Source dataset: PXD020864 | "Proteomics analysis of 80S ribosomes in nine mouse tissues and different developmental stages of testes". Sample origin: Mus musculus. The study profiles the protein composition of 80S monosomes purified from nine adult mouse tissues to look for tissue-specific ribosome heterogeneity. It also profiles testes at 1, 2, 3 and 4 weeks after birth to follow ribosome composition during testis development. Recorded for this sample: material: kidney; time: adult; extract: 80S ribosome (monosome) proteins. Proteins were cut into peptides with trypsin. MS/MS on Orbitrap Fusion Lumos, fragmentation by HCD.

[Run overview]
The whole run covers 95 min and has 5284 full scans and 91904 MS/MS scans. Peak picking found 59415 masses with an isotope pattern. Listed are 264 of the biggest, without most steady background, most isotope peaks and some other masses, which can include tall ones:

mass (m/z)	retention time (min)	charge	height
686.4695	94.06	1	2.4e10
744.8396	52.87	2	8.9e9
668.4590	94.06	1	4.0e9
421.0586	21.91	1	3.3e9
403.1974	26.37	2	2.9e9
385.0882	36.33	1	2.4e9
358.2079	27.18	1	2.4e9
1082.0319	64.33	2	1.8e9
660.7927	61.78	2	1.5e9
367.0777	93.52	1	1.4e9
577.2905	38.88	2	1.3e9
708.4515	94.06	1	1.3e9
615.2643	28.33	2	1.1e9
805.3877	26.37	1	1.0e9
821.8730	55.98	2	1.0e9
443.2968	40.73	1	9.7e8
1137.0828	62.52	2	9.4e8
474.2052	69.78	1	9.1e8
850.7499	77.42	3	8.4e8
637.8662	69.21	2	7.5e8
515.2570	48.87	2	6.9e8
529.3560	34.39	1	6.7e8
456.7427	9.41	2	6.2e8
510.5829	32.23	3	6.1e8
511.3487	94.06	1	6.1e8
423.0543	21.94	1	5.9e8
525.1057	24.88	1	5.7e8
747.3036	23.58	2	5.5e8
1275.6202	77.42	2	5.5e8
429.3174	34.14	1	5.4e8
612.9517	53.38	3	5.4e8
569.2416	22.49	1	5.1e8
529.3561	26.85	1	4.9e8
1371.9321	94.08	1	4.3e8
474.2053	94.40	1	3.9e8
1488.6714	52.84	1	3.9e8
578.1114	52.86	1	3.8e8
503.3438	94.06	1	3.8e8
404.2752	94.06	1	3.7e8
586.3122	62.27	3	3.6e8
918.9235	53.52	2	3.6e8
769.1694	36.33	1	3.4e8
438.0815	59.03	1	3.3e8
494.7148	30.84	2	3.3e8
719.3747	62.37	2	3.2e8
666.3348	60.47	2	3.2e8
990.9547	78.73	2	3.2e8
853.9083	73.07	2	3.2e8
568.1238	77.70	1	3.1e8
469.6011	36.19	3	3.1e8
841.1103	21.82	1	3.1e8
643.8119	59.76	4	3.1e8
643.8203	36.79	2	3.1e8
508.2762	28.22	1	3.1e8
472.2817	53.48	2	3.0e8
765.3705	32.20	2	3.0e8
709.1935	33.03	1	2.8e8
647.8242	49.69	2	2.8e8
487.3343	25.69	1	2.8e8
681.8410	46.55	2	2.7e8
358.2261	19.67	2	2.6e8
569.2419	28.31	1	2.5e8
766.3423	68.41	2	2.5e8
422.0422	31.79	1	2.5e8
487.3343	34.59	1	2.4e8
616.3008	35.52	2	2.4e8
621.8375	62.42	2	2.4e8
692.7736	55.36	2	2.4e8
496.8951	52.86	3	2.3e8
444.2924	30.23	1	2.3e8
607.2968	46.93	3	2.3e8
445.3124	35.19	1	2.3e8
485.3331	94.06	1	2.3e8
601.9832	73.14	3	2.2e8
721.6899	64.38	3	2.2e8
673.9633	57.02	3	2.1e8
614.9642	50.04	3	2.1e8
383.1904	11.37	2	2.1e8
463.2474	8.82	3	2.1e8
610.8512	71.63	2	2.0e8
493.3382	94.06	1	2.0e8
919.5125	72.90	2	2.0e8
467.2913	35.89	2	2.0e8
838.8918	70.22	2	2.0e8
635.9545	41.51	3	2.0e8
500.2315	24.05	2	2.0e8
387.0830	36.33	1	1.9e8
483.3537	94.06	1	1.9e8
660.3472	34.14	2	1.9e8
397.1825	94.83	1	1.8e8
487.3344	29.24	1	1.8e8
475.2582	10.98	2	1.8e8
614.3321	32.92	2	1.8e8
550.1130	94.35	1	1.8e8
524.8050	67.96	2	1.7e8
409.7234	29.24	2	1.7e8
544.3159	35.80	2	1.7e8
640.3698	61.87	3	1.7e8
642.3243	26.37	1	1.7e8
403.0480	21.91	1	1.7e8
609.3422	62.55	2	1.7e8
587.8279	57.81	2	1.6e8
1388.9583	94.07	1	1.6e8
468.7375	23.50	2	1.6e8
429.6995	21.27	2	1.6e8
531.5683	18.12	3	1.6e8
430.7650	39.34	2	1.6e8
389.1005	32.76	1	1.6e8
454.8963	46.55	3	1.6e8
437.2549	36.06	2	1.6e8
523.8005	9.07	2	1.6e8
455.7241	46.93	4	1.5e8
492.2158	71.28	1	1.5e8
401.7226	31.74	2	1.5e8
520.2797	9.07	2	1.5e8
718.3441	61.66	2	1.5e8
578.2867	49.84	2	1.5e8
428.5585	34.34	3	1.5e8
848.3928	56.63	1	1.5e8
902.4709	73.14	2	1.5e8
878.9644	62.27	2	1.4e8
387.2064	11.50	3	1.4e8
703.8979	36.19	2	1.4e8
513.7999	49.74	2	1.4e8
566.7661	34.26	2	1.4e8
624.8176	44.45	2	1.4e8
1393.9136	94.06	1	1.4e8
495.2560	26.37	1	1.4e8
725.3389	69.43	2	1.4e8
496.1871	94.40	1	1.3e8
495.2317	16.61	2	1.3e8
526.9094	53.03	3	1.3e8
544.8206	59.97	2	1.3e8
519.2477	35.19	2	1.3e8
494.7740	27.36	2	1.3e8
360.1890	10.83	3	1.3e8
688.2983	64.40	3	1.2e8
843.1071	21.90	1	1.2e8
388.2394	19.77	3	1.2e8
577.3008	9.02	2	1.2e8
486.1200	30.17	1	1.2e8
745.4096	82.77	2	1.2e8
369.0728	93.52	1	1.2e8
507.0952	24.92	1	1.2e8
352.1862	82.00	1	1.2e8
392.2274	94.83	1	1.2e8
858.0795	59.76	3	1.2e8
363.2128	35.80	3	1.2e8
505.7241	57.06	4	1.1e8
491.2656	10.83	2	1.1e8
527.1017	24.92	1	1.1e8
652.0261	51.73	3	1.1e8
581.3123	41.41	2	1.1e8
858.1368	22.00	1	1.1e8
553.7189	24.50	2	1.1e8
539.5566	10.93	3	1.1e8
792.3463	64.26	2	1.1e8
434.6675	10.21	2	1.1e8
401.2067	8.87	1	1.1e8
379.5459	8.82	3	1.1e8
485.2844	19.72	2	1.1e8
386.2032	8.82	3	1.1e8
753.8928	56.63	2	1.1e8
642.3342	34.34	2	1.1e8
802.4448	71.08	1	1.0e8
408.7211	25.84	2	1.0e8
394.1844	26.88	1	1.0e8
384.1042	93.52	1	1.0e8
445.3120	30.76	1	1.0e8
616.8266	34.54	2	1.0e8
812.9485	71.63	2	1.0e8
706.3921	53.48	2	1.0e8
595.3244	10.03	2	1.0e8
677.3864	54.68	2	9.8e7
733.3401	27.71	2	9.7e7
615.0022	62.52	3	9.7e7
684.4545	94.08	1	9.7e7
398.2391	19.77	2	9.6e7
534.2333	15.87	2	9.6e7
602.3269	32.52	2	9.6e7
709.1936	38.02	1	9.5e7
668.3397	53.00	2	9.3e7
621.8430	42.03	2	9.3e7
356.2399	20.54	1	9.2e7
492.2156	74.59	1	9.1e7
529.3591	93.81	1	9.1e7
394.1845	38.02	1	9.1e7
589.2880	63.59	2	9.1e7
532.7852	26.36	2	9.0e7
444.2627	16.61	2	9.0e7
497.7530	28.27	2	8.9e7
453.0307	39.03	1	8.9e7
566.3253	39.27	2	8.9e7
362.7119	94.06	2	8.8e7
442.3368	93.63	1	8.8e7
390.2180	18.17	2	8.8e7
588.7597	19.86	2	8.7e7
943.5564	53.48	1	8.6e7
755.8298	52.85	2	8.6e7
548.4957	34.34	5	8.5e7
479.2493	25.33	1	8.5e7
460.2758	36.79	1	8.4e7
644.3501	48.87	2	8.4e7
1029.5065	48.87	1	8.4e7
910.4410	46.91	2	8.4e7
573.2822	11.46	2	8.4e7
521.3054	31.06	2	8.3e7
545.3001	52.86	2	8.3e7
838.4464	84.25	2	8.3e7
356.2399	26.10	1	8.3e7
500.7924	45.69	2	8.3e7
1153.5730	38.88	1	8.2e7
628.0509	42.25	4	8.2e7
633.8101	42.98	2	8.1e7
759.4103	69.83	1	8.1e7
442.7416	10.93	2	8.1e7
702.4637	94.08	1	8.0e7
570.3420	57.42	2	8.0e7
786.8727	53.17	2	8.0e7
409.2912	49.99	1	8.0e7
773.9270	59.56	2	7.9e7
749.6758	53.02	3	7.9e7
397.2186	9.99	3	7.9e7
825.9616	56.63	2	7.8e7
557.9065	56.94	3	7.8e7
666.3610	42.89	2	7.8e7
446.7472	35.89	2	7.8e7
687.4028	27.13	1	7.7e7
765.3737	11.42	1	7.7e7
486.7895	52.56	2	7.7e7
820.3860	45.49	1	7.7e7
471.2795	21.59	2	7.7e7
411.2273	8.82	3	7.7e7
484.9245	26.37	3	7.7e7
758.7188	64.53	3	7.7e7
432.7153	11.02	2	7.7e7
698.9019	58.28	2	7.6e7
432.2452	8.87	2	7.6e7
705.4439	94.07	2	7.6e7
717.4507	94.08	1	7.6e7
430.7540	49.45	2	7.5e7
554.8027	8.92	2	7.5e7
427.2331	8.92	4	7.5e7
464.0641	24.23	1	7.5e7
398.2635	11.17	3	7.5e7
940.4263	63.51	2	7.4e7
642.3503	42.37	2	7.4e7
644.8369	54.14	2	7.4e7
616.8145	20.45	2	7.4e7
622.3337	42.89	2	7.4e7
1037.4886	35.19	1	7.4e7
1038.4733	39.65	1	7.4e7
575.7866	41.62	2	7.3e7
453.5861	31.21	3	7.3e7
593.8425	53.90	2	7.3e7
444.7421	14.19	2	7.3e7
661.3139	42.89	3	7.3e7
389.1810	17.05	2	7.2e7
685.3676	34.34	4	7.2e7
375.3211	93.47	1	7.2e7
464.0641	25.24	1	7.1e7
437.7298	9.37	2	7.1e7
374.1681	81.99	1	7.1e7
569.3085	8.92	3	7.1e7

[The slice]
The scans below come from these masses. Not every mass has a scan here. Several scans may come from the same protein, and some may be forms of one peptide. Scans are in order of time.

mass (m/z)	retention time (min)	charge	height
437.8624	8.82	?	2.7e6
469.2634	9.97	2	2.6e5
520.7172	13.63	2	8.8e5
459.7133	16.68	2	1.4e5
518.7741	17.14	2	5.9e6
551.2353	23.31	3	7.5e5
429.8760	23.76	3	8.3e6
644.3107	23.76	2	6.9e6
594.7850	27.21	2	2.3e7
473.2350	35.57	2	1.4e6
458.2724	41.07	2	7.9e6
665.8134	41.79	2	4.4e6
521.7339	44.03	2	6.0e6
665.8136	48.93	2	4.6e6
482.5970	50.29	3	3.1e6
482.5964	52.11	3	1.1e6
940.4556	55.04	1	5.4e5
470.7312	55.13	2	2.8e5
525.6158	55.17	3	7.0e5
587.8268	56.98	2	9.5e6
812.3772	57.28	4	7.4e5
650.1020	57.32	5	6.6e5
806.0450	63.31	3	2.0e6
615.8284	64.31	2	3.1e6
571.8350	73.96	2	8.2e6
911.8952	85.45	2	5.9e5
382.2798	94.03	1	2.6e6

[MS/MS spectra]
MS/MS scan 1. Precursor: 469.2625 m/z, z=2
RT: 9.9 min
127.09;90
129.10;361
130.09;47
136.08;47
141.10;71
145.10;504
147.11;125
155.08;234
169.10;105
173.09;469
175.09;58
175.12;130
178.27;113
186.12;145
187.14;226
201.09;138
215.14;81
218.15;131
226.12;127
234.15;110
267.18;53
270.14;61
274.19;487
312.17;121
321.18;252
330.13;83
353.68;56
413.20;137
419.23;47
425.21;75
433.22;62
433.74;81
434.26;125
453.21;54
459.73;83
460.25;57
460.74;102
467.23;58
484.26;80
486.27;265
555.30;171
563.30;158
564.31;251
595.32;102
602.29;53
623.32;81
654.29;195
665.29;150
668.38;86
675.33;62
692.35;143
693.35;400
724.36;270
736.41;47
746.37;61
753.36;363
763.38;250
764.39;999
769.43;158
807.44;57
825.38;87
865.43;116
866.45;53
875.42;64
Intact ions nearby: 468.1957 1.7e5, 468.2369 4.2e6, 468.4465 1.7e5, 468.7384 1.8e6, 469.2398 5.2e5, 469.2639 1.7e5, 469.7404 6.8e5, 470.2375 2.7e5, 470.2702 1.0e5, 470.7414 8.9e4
Peak identities: a2+ 141.10 | b2+ 169.10 | y1+ 175.12 | b3+ 270.14 | y8++ 433.74 | p-H2O++ 460.25 | y4+ 484.26 | y5+ 555.30 | y6+ 668.38 | y7+ 769.43
Interpretation: APTLATAHR - probable, 90%
Protein: Large neutral amino acids transporter small subunit 4 (Slc43a2, Q8CGA3)
Another precursor seems to contribute: ATAEEISSK [z=2] - y1+ 147.11 | b2+ 173.09 | y2+ 234.15 | y3+ 321.18 | y4+ 434.26 | y5+ 563.30 | y6+ 692.35 | y7+ 763.38

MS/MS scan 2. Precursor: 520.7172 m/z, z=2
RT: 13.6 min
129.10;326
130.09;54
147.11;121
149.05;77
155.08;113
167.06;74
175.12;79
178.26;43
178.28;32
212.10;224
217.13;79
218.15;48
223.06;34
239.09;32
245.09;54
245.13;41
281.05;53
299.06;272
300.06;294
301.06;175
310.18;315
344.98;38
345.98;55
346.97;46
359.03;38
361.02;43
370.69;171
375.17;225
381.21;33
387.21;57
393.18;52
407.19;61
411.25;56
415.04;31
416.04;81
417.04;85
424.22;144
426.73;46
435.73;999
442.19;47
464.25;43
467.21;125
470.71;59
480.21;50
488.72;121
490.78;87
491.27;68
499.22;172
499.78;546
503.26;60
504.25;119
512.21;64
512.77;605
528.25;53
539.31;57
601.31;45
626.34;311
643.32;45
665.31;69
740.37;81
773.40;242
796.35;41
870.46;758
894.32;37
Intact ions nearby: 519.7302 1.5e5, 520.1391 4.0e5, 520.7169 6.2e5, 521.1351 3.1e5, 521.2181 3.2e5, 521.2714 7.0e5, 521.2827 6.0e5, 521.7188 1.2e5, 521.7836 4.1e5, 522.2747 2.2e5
Peak identities: y1-H2O+ 129.10 | y1-NH3+ 130.09 | y1+ 147.11 | y2+ 218.15 | b3+ 245.09 | y3+ 381.21 | y7++ 442.19 | y4-CH4SO+ 464.25 | y8++ 470.71 | p-CH4SO++ 488.72 | p-NH3++ 512.21 | y4+ 528.25 | y5-CH4SO+ 601.31 | y5+ 665.31 | y6+ 796.35 | b8+ 894.32
Interpretation: [+43.0058]-GGSMHM[+15.9949]YAK - unlikely, 35%
Protein: Pyruvate dehydrogenase E1 component subunit alpha, somatic form, mitochondrial (Pdha1, P35486), if the peptide is right

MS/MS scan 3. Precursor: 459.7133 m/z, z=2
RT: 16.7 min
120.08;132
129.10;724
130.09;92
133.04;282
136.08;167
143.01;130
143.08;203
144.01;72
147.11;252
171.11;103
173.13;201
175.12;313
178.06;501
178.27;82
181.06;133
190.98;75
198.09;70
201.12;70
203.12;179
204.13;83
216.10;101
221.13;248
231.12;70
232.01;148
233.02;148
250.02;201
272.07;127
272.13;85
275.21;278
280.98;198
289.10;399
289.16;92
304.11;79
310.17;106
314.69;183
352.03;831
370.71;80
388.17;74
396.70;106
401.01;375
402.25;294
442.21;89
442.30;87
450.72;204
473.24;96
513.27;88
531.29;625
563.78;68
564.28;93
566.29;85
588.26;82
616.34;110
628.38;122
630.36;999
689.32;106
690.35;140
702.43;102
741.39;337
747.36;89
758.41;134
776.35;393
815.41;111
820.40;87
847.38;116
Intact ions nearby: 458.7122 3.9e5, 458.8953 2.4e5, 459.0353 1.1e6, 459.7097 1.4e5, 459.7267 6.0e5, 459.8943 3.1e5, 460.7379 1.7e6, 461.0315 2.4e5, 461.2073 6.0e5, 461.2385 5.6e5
Peak identities: y1-H2O+ 129.10 | y1-NH3+ 130.09 | immonium Y 136.08 | b2+ 143.08 | y1+ 147.11 | y2+ 310.17 | y3+ 473.24 | y4+ 588.26 | y5+ 689.32 | y6+ 776.35 | y7+ 847.38
Interpretation: AASTDYYK - probable, 90%
Protein: Pyruvate dehydrogenase E1 component subunit alpha, somatic form, mitochondrial (Pdha1, P35486)

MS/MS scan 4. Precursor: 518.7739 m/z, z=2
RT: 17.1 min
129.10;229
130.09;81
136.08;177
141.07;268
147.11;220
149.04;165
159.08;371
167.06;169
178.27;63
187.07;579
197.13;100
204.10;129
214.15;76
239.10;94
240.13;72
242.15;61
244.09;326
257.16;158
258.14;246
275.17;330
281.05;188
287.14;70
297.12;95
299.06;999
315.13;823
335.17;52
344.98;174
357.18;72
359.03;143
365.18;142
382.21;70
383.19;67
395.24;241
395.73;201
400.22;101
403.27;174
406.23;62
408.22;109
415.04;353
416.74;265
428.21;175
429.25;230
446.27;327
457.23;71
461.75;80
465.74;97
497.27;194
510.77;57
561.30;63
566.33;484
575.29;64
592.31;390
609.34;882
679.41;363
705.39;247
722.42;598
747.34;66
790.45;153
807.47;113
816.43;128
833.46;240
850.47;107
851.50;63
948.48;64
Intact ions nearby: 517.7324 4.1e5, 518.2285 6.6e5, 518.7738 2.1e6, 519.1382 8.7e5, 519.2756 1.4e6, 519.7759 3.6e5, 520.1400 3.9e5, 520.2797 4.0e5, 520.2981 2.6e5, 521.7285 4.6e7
Peak identities: y1-H2O+ 129.10 | y1-NH3+ 130.09 | immonium Y 136.08 | y1+ 147.11 | a2+ 159.08 | b2+ 187.07 | internal-QL-CO 214.15 | internal-QL 242.15 | internal-DQ 244.09 | y2-H2O+ 257.16 | y2-NH3+ 258.14 | y2+ 275.17 | a3+ 287.14 | b3-H2O+ 297.12 | b3+ 315.13 | internal-YK[+43.0058] 335.17 | internal-DQL 357.18 | a4+ 400.22 | b4+ 428.21 | y3-NH3+ 429.25 | y3+ 446.27 | y4-NH3+ 592.31 | y4+ 609.34 | y5-NH3+ 705.39 | y5+ 722.42 | y6-NH3+ 833.46 | y6+ 850.47 | y7-NH3+ 948.48
Interpretation: ADQLYK[+43.0058]QK - probable, 90%
Protein: Pyruvate dehydrogenase E1 component subunit alpha, somatic form, mitochondrial (Pdha1, P35486) (or a close relative)

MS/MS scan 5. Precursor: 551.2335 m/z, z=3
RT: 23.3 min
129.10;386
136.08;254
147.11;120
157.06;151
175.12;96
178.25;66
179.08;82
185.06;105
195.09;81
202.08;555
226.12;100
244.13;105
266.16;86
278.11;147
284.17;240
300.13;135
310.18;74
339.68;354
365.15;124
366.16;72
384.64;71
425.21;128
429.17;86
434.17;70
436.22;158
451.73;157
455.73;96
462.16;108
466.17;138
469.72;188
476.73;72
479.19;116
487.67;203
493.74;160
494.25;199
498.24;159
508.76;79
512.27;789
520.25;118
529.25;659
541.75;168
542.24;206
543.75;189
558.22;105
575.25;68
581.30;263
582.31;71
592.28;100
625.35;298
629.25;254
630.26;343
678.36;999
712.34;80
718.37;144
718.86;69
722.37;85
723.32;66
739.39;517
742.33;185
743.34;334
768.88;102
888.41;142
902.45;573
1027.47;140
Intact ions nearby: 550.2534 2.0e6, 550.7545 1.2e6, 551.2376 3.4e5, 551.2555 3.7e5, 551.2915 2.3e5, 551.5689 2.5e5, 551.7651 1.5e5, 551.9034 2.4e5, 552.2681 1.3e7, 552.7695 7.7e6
Peak identities: immonium Y 136.08 | y1+ 175.12 | a1+ 179.08 | internal-GVS-H2O 226.12 | internal-GVS 244.13 | y6++ 339.68 | y3+ 425.21 | b8++ 487.67 | y5+ 581.30 | y6+ 678.36 | y13++ 723.32 | y9+ 1027.47
Interpretation: [+43.0058]-YHGHSM[+15.9949]SDPGVSYR - unlikely, 35%
Protein: Pyruvate dehydrogenase E1 component subunit alpha, somatic form, mitochondrial (Pdha1, P35486), if the peptide is right

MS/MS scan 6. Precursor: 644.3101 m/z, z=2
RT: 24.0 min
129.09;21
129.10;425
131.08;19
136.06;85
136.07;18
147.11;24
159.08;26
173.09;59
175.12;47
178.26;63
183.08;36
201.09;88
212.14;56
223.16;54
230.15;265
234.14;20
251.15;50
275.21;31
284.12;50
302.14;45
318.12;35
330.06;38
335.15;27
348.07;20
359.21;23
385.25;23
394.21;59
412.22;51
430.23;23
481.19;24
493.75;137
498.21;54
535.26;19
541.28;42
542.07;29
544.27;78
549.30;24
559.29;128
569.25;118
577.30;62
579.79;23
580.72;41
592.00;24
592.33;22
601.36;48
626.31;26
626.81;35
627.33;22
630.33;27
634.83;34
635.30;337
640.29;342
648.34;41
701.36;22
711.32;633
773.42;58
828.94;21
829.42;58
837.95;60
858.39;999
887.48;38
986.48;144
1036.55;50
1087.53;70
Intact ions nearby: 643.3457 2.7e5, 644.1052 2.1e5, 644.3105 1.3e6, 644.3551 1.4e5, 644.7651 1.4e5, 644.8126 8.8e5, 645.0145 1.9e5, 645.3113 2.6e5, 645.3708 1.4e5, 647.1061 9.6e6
Peak identities: immonium Y 136.07 | a2+ 173.09 | y1+ 175.12 | b2-H2O+ 183.08 | b2+ 201.09 | internal-TK-H2O 212.14 | internal-TK 230.15 | b3-H2O+ 284.12 | b3+ 302.14 | y2-NH3+ 318.12 | y2+ 335.15 | b4-H2O+ 412.22 | b4+ 430.23 | y3-NH3+ 481.19 | y8++ 493.75 | y3+ 498.21 | y9-H2O++ 535.26 | y9++ 544.27 | a5+ 549.30 | b5-H2O+ 559.29 | y4+ 569.25 | b5+ 577.30 | y10++ 579.79 | b6-H2O+ 630.33 | p-H2O++ 635.30 | y5+ 640.29 | b6+ 648.34 | b7-H2O+ 701.36 | y6+ 711.32 | y7+ 858.39 | y8+ 986.48 | y9+ 1087.53
Interpretation: EATKFAAAYC[+57.0215]R - confident, 99%
Protein: Pyruvate dehydrogenase E1 component subunit alpha, somatic form, mitochondrial (Pdha1, P35486)

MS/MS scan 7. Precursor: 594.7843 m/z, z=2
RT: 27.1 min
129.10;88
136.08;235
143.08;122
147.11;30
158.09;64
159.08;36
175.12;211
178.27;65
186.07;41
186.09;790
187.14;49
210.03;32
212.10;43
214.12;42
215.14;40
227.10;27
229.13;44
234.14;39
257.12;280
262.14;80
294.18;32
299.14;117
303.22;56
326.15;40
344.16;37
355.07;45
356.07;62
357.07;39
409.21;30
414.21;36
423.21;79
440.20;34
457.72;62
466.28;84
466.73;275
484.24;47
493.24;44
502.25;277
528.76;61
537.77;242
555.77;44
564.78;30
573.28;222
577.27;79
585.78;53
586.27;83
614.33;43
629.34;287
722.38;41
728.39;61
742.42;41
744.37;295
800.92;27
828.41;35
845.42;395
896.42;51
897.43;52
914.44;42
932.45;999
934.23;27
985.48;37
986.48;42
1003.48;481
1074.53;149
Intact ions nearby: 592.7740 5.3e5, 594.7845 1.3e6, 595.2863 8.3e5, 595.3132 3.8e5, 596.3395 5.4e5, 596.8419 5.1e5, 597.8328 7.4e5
Peak identities: immonium Y 136.08 | internal-AA 143.08 | a2+ 158.09 | internal-AS 159.08 | y1+ 175.12 | b2+ 186.09 | a3+ 229.13 | b3+ 257.12 | y2+ 303.22 | b4-H2O+ 326.15 | b4+ 344.16 | y6-H2O++ 414.21 | y6++ 423.21 | y7-H2O++ 457.72 | y3+ 466.28 | y7++ 466.73 | y8-H2O++ 493.24 | y8++ 502.25 | y9-H2O++ 528.76 | y9++ 537.77 | p-H2O++ 585.78 | p-NH3++ 586.27 | y4+ 629.34 | y5+ 744.37 | y6+ 845.42 | y7-H2O+ 914.44 | y7+ 932.45 | y8-H2O+ 985.48 | y8-H2O+ isotope 986.48 | y8+ 1003.48 | y9+ 1074.53
Interpretation: [+43.0058]-AAASTDYYKR - probable, 85%
Protein: Pyruvate dehydrogenase E1 component subunit alpha, somatic form, mitochondrial (Pdha1, P35486)

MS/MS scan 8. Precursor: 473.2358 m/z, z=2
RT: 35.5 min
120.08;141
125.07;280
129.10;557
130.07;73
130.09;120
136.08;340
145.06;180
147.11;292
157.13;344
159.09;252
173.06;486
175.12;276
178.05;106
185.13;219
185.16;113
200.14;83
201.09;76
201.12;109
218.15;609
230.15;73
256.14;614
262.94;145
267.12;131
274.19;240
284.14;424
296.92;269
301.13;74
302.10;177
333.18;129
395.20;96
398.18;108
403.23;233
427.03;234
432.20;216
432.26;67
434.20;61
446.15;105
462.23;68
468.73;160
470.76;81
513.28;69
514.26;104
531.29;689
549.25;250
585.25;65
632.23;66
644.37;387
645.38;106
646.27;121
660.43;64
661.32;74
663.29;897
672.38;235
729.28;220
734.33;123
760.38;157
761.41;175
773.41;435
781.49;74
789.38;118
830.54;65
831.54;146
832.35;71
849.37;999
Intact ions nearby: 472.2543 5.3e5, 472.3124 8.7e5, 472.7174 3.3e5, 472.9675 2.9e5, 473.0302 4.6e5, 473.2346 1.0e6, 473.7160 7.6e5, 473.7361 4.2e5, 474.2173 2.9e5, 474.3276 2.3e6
Peak identities: a1+ 145.06 | b1+ 173.06 | y1+ 175.12 | y2+ 274.19 | b2+ 302.10 | y3+ 403.23 | y4-H2O+ 513.28 | y4-NH3+ 514.26 | y4+ 531.29 | y5+ 644.37 | y6+ 773.41
Interpretation: [+43.0058]-EEIQEVR - probable, 90%
Protein: Pyruvate dehydrogenase E1 component subunit alpha, somatic form, mitochondrial (Pdha1, P35486) (or a close relative)

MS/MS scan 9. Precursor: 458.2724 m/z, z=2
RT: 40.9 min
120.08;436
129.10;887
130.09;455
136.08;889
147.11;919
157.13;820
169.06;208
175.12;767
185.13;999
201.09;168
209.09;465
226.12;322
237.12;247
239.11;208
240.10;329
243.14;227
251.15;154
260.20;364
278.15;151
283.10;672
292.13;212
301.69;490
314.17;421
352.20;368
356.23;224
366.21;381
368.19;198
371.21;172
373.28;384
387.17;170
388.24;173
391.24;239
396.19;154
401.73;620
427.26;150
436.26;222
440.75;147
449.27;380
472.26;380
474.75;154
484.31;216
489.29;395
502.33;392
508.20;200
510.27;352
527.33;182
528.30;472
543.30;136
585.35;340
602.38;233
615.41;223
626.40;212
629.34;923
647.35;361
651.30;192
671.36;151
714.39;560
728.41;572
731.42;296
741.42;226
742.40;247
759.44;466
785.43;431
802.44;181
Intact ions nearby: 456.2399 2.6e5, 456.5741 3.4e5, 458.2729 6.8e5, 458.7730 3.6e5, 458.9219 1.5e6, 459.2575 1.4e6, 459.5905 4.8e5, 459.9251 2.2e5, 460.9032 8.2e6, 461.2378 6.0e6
Peak identities: a2+ 157.13 | y1+ 175.12 | b2+ 185.13 | y5++ 301.69 | b3+ 314.17 | y6++ 366.21 | b7++ 371.21 | y3+ 388.24 | y7++ 401.73 | b4+ 427.26 | p-H2O++ 449.27 | y4-NH3+ 472.26 | y4+ 489.29 | b5+ 528.30 | y5-NH3+ 585.35 | y5+ 602.38 | y6-NH3+ 714.39 | y6+ 731.42 | b7+ 741.42 | y7-NH3+ 785.43 | y7+ 802.44
Interpretation: LAELTGRR - confident, 99%
Protein: Pyruvate dehydrogenase E1 component subunit alpha, somatic form, mitochondrial (Pdha1, P35486)

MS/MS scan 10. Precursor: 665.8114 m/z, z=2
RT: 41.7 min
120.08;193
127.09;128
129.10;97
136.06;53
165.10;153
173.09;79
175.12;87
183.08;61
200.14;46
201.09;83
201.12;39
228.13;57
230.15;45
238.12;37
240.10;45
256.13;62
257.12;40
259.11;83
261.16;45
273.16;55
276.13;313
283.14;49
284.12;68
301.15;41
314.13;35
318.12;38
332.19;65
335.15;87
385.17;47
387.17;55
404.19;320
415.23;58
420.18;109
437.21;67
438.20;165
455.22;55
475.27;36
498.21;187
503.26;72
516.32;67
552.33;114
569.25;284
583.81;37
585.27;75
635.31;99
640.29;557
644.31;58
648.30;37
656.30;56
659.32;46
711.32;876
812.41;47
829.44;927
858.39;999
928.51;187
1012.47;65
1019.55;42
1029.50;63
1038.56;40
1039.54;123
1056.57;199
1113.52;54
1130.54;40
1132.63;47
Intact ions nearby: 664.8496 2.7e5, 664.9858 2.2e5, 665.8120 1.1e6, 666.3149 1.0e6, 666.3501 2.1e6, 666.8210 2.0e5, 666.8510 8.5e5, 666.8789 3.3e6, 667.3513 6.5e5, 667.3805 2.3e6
Compared with scan 6, this peptide measures about 43.00 Da heavier. Recurring here: scan 6's b2+, y1+, y2+, y4+, y5+, y6+ and y7+. Moved by the same mass: scan 6's y8+ to 1029.50, y9+ to 1130.54.
Peak identities: immonium F 120.08 | a2+ 173.09 | y1+ 175.12 | b2-H2O+ 183.08 | b2+ 201.09 | internal-TK[+43.0058] 273.16 | b3-H2O+ 284.12 | y2-NH3+ 318.12 | y2+ 335.15 | b4-H2O+ 455.22 | y4+ 569.25 | y5+ 640.29 | y6+ 711.32 | y7+ 858.39 | y8-NH3+ 1012.47 | y8+ 1029.50 | y9-NH3+ 1113.52 | y9+ 1130.54
Interpretation: EATK[+43.0058]FAAAYC[+57.0215]R - probable, 90%
Protein: Pyruvate dehydrogenase E1 component subunit alpha, somatic form, mitochondrial (Pdha1, P35486)

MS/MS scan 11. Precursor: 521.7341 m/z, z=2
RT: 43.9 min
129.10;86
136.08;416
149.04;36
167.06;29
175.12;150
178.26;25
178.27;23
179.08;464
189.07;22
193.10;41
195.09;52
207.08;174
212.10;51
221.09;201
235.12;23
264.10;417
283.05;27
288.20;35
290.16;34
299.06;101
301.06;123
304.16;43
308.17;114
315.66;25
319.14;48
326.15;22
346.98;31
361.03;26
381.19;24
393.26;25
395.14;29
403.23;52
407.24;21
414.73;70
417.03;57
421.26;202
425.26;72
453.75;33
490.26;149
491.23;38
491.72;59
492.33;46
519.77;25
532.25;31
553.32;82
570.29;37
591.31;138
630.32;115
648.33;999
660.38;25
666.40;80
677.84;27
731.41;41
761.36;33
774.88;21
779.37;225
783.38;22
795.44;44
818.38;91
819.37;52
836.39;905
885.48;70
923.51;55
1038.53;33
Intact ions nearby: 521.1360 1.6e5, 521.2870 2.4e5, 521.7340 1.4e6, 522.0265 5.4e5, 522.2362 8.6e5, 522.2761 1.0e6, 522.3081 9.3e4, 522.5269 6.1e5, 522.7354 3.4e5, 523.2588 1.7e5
Peak identities: immonium Y 136.08 | y1+ 175.12 | a1+ 179.08 | internal-GM 189.07 | b1+ 207.08 | b2+ 264.10 | y2+ 304.16 | y6-H2O++ 315.66 | y7-H2O++ 381.19 | b3+ 395.14 | y3+ 403.23 | y4+ 490.26 | y5+ 591.31 | y6-H2O+ 630.32 | y6+ 648.33 | y7-H2O+ 761.36 | y7+ 779.37 | y8-H2O+ 818.38 | y8-NH3+ 819.37 | y8+ 836.39
Interpretation: [+43.0058]-YGMGTSVER - likely, 80%
Protein: Pyruvate dehydrogenase E1 component subunit alpha, somatic form, mitochondrial (Pdha1, P35486), if the peptide is right

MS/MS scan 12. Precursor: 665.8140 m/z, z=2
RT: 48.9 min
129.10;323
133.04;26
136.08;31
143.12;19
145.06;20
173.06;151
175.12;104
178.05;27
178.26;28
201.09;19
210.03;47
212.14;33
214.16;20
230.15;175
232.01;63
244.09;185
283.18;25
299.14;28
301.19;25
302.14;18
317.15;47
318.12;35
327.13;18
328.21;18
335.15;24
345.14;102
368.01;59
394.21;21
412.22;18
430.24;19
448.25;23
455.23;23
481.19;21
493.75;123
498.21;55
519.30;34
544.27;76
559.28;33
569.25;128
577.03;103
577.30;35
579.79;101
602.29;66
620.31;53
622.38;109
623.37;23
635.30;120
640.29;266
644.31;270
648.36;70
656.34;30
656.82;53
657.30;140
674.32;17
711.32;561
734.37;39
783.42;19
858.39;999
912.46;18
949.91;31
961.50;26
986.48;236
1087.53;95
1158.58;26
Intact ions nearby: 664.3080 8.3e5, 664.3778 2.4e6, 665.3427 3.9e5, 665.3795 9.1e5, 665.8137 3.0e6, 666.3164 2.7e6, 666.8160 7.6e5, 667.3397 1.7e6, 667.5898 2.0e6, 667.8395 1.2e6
The same precursor as scan 10, but 7 min later. A modification may sit on another residue here, which would move the fragments between the two sites. Shared peaks include scan 10's y1+, y2+, y4+, y5+, y6+ and y7+.
Peak identities: immonium C(cam) 133.04 | immonium Y 136.08 | a1+ 145.06 | b1+ 173.06 | y1+ 175.12 | internal-TK-H2O 212.14 | internal-TK 230.15 | b2+ 244.09 | internal-ATK-H2O 283.18 | internal-ATK 301.19 | a3+ 317.15 | y2-NH3+ 318.12 | b3-H2O+ 327.13 | y2+ 335.15 | b3+ 345.14 | internal-ATKF 448.25 | b4-H2O+ 455.23 | y3-NH3+ 481.19 | y8++ 493.75 | y3+ 498.21 | y9++ 544.27 | y4+ 569.25 | y10++ 579.79 | b5-H2O+ 602.29 | b5+ 620.31 | y5+ 640.29 | p-NH3++ 657.30 | y6+ 711.32 | y7+ 858.39 | y8+ 986.48 | y9+ 1087.53 | y10+ 1158.58
Interpretation: [+43.0058]-EATKFAAAYC[+57.0215]R - probable, 90%
Protein: Pyruvate dehydrogenase E1 component subunit alpha, somatic form, mitochondrial (Pdha1, P35486)

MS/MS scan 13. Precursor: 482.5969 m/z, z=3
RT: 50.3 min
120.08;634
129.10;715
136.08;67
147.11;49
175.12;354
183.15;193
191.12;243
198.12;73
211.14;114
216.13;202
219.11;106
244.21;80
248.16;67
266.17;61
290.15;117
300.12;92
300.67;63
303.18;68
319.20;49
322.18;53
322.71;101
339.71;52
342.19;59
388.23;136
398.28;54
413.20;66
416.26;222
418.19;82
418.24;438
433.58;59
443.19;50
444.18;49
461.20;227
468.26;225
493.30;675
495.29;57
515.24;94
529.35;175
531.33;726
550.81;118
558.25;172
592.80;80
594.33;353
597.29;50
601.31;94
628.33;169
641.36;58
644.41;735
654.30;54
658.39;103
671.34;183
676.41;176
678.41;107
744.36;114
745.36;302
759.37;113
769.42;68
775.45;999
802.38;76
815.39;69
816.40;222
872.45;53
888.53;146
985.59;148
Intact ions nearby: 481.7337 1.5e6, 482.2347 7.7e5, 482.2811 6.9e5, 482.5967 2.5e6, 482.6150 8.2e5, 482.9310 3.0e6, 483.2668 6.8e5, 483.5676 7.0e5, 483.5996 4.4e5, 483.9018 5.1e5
Peak identities: y1+ 175.12 | internal-PI-CO 183.15 | internal-KS-H2O 198.12 | internal-PI 211.14 | internal-KS 216.13 | y4++ 266.17 | y2+ 290.15 | internal-SDP 300.12 | y5++ 322.71 | internal-PIM 342.19 | y6++ 388.23 | internal-SDPI 413.20 | y3+ 418.24 | b4-H2O+ 443.19 | b4-NH3+ 444.18 | b4+ 461.20 | y8++ 493.30 | y4+ 531.33 | y9++ 550.81 | b5+ 558.25 | y10++ 594.33 | y5+ 644.41 | b6+ 671.34 | y6+ 775.45 | b7+ 802.38 | y7+ 888.53 | y8+ 985.59
Interpretation: [+43.0058]-SKSDPIMLLKDR - probable, 90%
Protein: Pyruvate dehydrogenase E1 component subunit alpha, somatic form, mitochondrial (Pdha1, P35486)

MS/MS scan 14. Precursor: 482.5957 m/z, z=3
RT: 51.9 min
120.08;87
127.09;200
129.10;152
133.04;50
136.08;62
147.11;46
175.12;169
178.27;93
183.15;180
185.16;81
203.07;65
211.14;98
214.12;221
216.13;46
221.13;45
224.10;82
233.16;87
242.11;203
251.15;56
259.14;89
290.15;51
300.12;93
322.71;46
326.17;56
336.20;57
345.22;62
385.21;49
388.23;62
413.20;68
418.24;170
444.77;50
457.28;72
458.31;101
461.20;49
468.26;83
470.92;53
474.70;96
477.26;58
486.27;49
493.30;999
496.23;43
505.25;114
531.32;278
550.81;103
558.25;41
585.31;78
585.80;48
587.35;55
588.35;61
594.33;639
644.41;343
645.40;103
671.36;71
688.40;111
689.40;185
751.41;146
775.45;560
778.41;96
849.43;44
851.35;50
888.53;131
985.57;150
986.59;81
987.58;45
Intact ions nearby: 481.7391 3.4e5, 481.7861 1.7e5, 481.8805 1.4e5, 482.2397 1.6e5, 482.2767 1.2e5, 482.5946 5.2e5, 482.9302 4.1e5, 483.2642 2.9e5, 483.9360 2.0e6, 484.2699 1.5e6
Peak identities: y1+ 175.12 | internal-PI-CO 183.15 | internal-SD 203.07 | internal-PI 211.14 | b2-NH3+ 242.11 | b2+ 259.14 | y2+ 290.15 | internal-SDP 300.12 | y5++ 322.71 | internal-DPI 326.17 | y6++ 388.23 | internal-SDPI 413.20 | y3+ 418.24 | y7++ 444.77 | b4+ 461.20 | y8++ 493.30 | y4+ 531.32 | y9++ 550.81 | b5+ 558.25 | y10++ 594.33 | y5+ 644.41 | y11-NH3++ 671.36 | y6+ 775.45 | y7+ 888.53 | y8+ 985.57
Interpretation: SK[+43.0058]SDPIMLLKDR - possible, 45%; or [+43.0058]-SKSDPIMLLKDR - possible, 45%
Protein: Pyruvate dehydrogenase E1 component subunit alpha, somatic form, mitochondrial (Pdha1, P35486)

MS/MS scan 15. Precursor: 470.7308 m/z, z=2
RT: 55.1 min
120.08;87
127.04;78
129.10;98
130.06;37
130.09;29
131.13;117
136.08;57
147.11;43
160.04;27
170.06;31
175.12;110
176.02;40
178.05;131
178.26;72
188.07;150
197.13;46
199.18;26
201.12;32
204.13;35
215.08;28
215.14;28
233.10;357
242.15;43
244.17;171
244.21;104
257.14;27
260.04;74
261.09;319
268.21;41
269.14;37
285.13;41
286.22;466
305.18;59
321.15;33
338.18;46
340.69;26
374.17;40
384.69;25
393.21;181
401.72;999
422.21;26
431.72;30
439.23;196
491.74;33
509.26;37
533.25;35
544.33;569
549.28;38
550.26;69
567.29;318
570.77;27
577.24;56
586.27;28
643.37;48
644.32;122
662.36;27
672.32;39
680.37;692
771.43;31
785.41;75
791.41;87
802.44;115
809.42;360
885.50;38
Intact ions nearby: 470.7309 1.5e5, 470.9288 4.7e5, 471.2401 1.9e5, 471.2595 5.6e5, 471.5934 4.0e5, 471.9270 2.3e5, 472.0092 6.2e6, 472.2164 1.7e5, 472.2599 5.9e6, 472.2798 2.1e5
Peak identities: immonium Y 136.08 | y1+ 175.12 | a2+ 233.10 | b2+ 261.09 | y2-NH3+ 321.15 | y2+ 338.18 | y5++ 340.69 | b3+ 374.17 | y3-NH3+ 422.21 | y3+ 439.23 | y4-H2O+ 549.28 | y4-NH3+ 550.26 | y4+ 567.29 | y5-H2O+ 662.36 | y5+ 680.37 | y6-H2O+ 791.41 | y6+ 809.42
Interpretation: MELQTYR - confident, 99%
Protein: Pyruvate dehydrogenase E1 component subunit alpha, somatic form, mitochondrial (Pdha1, P35486) (or a close relative)

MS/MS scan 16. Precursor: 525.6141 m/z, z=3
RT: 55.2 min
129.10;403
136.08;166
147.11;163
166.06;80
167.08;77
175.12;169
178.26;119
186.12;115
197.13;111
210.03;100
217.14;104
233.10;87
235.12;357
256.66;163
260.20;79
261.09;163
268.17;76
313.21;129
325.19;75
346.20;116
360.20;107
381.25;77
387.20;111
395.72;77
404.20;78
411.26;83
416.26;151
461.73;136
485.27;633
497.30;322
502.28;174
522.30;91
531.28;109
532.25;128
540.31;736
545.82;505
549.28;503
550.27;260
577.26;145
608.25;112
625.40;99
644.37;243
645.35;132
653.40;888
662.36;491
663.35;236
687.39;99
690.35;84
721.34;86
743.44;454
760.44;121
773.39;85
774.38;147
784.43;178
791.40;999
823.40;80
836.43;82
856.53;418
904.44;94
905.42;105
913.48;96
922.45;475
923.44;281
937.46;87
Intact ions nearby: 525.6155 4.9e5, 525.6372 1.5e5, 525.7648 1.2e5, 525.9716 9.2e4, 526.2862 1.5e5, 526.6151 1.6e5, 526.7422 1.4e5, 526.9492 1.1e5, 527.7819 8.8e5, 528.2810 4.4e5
Peak identities: immonium Y 136.08 | y1+ 175.12 | internal-GK 186.12 | internal-ME-CO 233.10 | internal-ME 261.09 | internal-GPI 268.17 | internal-LQT[-18.0106] 325.19 | internal-GPIL 381.25 | y6-H2O++ 387.20 | y3-NH3+ 404.20 | y7++ 461.73 | b6-H2O+ 522.30 | y4-NH3+ 532.25 | b6+ 540.31 | y4+ 549.28 | a7+ 625.40 | b7+ 653.40 | y5+ 662.36 | y6-H2O+ 773.39 | y6-NH3+ 774.38 | b8+ 784.43 | y6+ 791.40 | y7-H2O+ 904.44 | y7-NH3+ 905.42 | b9+ 913.48 | y7+ 922.45
Interpretation: SGKGPILMELQT[-18.0106]YR - possible, 40%
Protein: Pyruvate dehydrogenase E1 component subunit alpha, somatic form, mitochondrial (Pdha1, P35486), if the peptide is right

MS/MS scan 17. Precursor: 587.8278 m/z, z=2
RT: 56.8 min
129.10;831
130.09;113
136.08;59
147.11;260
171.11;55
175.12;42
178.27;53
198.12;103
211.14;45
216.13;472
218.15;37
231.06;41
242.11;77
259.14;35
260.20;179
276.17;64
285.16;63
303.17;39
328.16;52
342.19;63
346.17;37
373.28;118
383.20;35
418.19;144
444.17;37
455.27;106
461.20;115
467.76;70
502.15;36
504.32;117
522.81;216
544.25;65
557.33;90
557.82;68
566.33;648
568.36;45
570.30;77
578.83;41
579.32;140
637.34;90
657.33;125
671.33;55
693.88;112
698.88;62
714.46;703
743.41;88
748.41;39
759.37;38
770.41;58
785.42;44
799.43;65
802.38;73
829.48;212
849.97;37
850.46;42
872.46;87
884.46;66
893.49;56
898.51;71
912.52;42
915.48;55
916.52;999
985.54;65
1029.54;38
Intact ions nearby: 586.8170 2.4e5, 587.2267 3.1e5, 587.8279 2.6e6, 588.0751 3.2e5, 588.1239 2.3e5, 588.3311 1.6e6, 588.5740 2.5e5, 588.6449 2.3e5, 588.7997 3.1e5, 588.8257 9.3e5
Relative to scan 13, the neutral mass is about 271.13 Da lighter. Recurring here: that scan's b4+, b6+ and b7+. Shifted by that mass: that scan's y3+ to 147.11 (y1+ here), y4+ to 260.20 (y2+ here), y5+ to 373.28 (y3+ here), y6+ to 504.32 (y4+ here), y8+ to 714.46 (y6+ here).
Peak identities: y1-H2O+ 129.10 | y1-NH3+ 130.09 | y1+ 147.11 | internal-KS-H2O 198.12 | internal-PI 211.14 | internal-KS 216.13 | b2-NH3+ 242.11 | b2+ 259.14 | y2+ 260.20 | b3-H2O+ 328.16 | internal-PIM 342.19 | b3+ 346.17 | y3+ 373.28 | b4-NH3+ 444.17 | internal-PIML 455.27 | b4+ 461.20 | y4+ 504.32 | y9++ 522.81 | p-H2O++ 578.83 | p-NH3++ 579.32 | b6+ 671.33 | y6+ 714.46 | b7+ 802.38 | y7+ 829.48 | y8-H2O+ 898.51 | y8+ 916.52
Interpretation: [+43.0058]-SKSDPIMLLK - probable, 85%
Protein: Pyruvate dehydrogenase E1 component subunit alpha, somatic form, mitochondrial (Pdha1, P35486)

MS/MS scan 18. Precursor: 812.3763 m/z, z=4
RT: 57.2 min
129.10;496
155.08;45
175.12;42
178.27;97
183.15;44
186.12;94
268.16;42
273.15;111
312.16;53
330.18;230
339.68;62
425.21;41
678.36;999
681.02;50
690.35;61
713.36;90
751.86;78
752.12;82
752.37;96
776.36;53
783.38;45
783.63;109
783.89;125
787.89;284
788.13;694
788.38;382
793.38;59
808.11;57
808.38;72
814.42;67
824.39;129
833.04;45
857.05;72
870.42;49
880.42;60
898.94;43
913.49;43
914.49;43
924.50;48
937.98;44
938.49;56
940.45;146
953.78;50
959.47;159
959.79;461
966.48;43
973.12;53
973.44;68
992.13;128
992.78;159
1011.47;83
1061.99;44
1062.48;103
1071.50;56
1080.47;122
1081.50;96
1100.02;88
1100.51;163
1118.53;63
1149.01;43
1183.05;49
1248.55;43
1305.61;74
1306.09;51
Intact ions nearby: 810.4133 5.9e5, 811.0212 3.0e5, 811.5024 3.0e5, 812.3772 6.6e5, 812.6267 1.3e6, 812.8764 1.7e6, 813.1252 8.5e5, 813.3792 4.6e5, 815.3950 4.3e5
Peak identities: y1+ 175.12 | internal-GPI 268.16 | b3+ 273.15 | b4-H2O+ 312.16 | b4+ 330.18 | y6++ 339.68 | y3+ 425.21 | y6+ 678.36 | b18+++ 690.35 | y7-NH3+ 776.36 | p-H3PO4++++ 787.89 | p-H3PO4++++ isotope 788.13 | p-H3PO4++++ 2nd isotope 788.38 | y7+ 793.38 | p-NH3++++ 808.11 | b22+++ 857.05 | y8+ 880.42 | b9+ 913.49 | b9+ isotope 914.49 | b16++ 937.98 | b16++ isotope 938.49 | b17++ 966.48 | y24+++ 973.12 | y25+++ 992.13 | y9+ 1011.47 | y18-H3PO4++ 1061.99 | y10-H3PO4+ 1080.47 | b19++ 1118.53 | y20-H3PO4++ 1183.05 | y21-H3PO4++ 1248.55
Interpretation: SGKGPILMELQTYRYHGHS[+79.9663]MSDPGVSYR - probable, 95%
Protein: Pyruvate dehydrogenase E1 component subunit alpha, somatic form, mitochondrial (Pdha1, P35486)

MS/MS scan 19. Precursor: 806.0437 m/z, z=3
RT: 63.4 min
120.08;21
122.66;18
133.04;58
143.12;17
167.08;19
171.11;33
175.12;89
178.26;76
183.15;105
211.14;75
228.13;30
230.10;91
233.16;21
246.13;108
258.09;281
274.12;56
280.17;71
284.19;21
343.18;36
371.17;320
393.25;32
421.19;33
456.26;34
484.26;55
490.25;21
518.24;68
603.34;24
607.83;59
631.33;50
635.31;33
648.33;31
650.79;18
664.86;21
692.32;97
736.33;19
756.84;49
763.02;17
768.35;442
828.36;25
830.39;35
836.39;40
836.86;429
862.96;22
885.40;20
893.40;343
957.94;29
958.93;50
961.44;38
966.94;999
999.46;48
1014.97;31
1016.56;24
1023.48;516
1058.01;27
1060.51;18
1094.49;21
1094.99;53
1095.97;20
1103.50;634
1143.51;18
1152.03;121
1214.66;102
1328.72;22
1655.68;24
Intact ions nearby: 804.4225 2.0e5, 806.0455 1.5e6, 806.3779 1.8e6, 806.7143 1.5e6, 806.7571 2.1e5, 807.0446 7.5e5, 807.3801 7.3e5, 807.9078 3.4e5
Peak identities: immonium F 120.08 | immonium C(cam) 133.04 | y1+ 175.12 | a2+ 183.15 | b2+ 211.14 | internal-PC[+57.0215]-CO 230.10 | internal-C[+57.0215]I-CO 246.13 | internal-PC[+57.0215] 258.09 | internal-C[+57.0215]I 274.12 | a3+ 343.18 | b3+ 371.17 | internal-C[+57.0215]IF 421.19 | a4+ 456.26 | b4+ 484.26 | internal-PC[+57.0215]IF 518.24 | b5+ 631.33 | y11++ 635.31 | y6+ 648.33 | y12++ 692.32 | y13++ 756.84 | y19+++ 768.35 | y14-NH3++ 828.36 | y8+ 836.39 | y14++ 836.86 | y15++ 893.40 | y16-H2O++ 957.94 | y16++ 966.94 | y9+ 999.46 | y17-NH3++ 1014.97 | y17++ 1023.48 | y18-H2O++ 1094.49 | y18-NH3++ 1094.99 | y18++ 1103.50 | y19-NH3++ 1143.51 | y19++ 1152.03 | y14-NH3+ 1655.68
Interpretation: LPC[+57.0215]IFIC[+57.0215]ENNRYGMGTSVER - confident, 99%
Protein: Pyruvate dehydrogenase E1 component subunit alpha, somatic form, mitochondrial (Pdha1, P35486)

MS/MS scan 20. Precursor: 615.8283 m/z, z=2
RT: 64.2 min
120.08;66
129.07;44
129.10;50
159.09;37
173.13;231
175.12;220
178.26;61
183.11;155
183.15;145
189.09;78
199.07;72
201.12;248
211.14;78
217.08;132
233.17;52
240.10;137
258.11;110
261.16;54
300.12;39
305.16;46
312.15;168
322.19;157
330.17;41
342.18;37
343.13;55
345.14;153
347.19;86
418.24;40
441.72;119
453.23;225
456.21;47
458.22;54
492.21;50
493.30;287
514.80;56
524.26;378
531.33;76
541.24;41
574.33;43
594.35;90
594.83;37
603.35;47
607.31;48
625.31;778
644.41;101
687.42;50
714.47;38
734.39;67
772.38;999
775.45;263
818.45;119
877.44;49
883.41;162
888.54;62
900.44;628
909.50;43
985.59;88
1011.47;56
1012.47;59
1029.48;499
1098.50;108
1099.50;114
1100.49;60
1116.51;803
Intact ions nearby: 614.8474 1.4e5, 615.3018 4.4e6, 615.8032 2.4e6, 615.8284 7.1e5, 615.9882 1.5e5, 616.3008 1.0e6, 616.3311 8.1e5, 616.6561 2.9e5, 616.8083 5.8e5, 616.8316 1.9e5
Peak identities: -
Interpretation: none found

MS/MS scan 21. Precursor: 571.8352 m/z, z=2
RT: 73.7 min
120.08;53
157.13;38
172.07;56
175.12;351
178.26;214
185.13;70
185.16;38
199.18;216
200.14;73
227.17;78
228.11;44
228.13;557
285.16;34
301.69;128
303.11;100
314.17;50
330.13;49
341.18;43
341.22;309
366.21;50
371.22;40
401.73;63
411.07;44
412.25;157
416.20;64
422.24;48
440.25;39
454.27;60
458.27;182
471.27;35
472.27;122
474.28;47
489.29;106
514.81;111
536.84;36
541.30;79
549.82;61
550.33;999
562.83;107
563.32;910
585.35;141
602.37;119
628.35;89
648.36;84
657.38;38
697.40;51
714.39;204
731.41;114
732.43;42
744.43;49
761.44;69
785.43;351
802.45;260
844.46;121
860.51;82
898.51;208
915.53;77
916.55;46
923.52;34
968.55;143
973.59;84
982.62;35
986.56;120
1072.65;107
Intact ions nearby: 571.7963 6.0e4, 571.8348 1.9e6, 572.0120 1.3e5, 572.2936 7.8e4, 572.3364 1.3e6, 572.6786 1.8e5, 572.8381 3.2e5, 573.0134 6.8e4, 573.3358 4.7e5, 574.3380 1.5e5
Against scan 9, the neutral mass is about 227.13 Da heavier. Shared peaks include that scan's y1+, y4+, y5+, y5++, y6+, y6++, y7+ and y7++. Moved by the same mass: scan 9's b2+ to 412.25 (b4+ here), b3+ to 541.30 (b5+ here), b7+ to 968.55 (b9+ here).
Peak identities: internal-LA-CO 157.13 | y1+ 175.12 | internal-LA 185.13 | internal-IL-CO 199.18 | a2+ 200.14 | internal-IL 227.17 | b2+ 228.13 | y5++ 301.69 | internal-LAE 314.17 | b3+ 341.22 | y6++ 366.21 | y3-NH3+ 371.22 | y7++ 401.73 | b4+ 412.25 | y8++ 458.27 | y4-NH3+ 472.27 | y4+ 489.29 | y9++ 514.81 | b5+ 541.30 | p-H2O++ 562.83 | p-NH3++ 563.32 | y5-NH3+ 585.35 | y5+ 602.37 | y6-NH3+ 714.39 | y6+ 731.41 | y7-NH3+ 785.43 | y7+ 802.45 | y8-NH3+ 898.51 | y8+ 915.53 | b9+ 968.55
Interpretation: [+43.0058]-AILAELTGRR - probable, 90%
Protein: Pyruvate dehydrogenase E1 component subunit alpha, somatic form, mitochondrial (Pdha1, P35486)

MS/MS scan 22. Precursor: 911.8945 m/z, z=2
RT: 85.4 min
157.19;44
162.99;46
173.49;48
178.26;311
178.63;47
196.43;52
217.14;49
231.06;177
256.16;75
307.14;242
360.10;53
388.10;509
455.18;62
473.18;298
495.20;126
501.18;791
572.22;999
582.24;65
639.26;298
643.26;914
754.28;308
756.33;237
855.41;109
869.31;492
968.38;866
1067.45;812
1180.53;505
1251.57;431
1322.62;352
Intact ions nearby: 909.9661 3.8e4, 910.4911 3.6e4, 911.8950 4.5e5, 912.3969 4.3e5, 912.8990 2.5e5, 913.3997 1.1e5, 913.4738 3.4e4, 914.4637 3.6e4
Peak identities: -
Interpretation: no peptide assigned

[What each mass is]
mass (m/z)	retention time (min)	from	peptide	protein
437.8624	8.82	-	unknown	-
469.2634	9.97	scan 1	APTLATAHR	Slc43a2
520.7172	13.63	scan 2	[+43.0058]-GGSMHM[+15.9949]YAK (only a guess)	Pdha1, if the peptide is right
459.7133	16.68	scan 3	AASTDYYK	Pdha1
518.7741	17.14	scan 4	ADQLYK[+43.0058]QK	Pdha1 (or a close relative)
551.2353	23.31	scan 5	[+43.0058]-YHGHSM[+15.9949]SDPGVSYR (only a guess)	Pdha1, if the peptide is right
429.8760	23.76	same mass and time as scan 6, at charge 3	EATKFAAAYC[+57.0215]R	Pdha1
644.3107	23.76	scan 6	EATKFAAAYC[+57.0215]R	Pdha1
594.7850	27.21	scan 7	[+43.0058]-AAASTDYYKR	Pdha1
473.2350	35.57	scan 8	[+43.0058]-EEIQEVR	Pdha1 (or a close relative)
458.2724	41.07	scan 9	LAELTGRR	Pdha1
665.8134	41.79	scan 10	EATK[+43.0058]FAAAYC[+57.0215]R	Pdha1
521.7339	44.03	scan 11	[+43.0058]-YGMGTSVER (uncertain)	Pdha1, if the peptide is right
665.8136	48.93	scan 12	[+43.0058]-EATKFAAAYC[+57.0215]R	Pdha1
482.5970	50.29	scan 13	[+43.0058]-SKSDPIMLLKDR	Pdha1
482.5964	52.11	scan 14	SK[+43.0058]SDPIMLLKDR (site uncertain)	Pdha1
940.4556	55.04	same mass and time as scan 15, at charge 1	MELQTYR	Pdha1 (or a close relative)
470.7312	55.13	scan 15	MELQTYR	Pdha1 (or a close relative)
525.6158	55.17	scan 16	SGKGPILMELQT[-18.0106]YR (only a guess)	Pdha1, if the peptide is right
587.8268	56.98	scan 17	[+43.0058]-SKSDPIMLLK	Pdha1
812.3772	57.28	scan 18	SGKGPILMELQTYRYHGHS[+79.9663]MSDPGVSYR	Pdha1
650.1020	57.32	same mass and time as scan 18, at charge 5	SGKGPILMELQTYRYHGHS[+79.9663]MSDPGVSYR	Pdha1
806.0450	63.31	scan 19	LPC[+57.0215]IFIC[+57.0215]ENNRYGMGTSVER	Pdha1
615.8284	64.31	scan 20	unknown	-
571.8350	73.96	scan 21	[+43.0058]-AILAELTGRR	Pdha1
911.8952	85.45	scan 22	unknown	-
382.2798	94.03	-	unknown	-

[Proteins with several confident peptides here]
- Scans 3, 4, 6, 7, 8, 9, 10, 12, 13, 14, 15, 17, 18, 19 and 21: 12 peptides of Pyruvate dehydrogenase E1 component subunit alpha, somatic form, mitochondrial (Pdha1, P35486). These scans cover residues 78-85, 133-142, 216-245, 264-302 and 305-323 of its 390 residues. 3 of the peptides could also come from a close relative. Scans 2, 5, 11 and 16 may belong here too.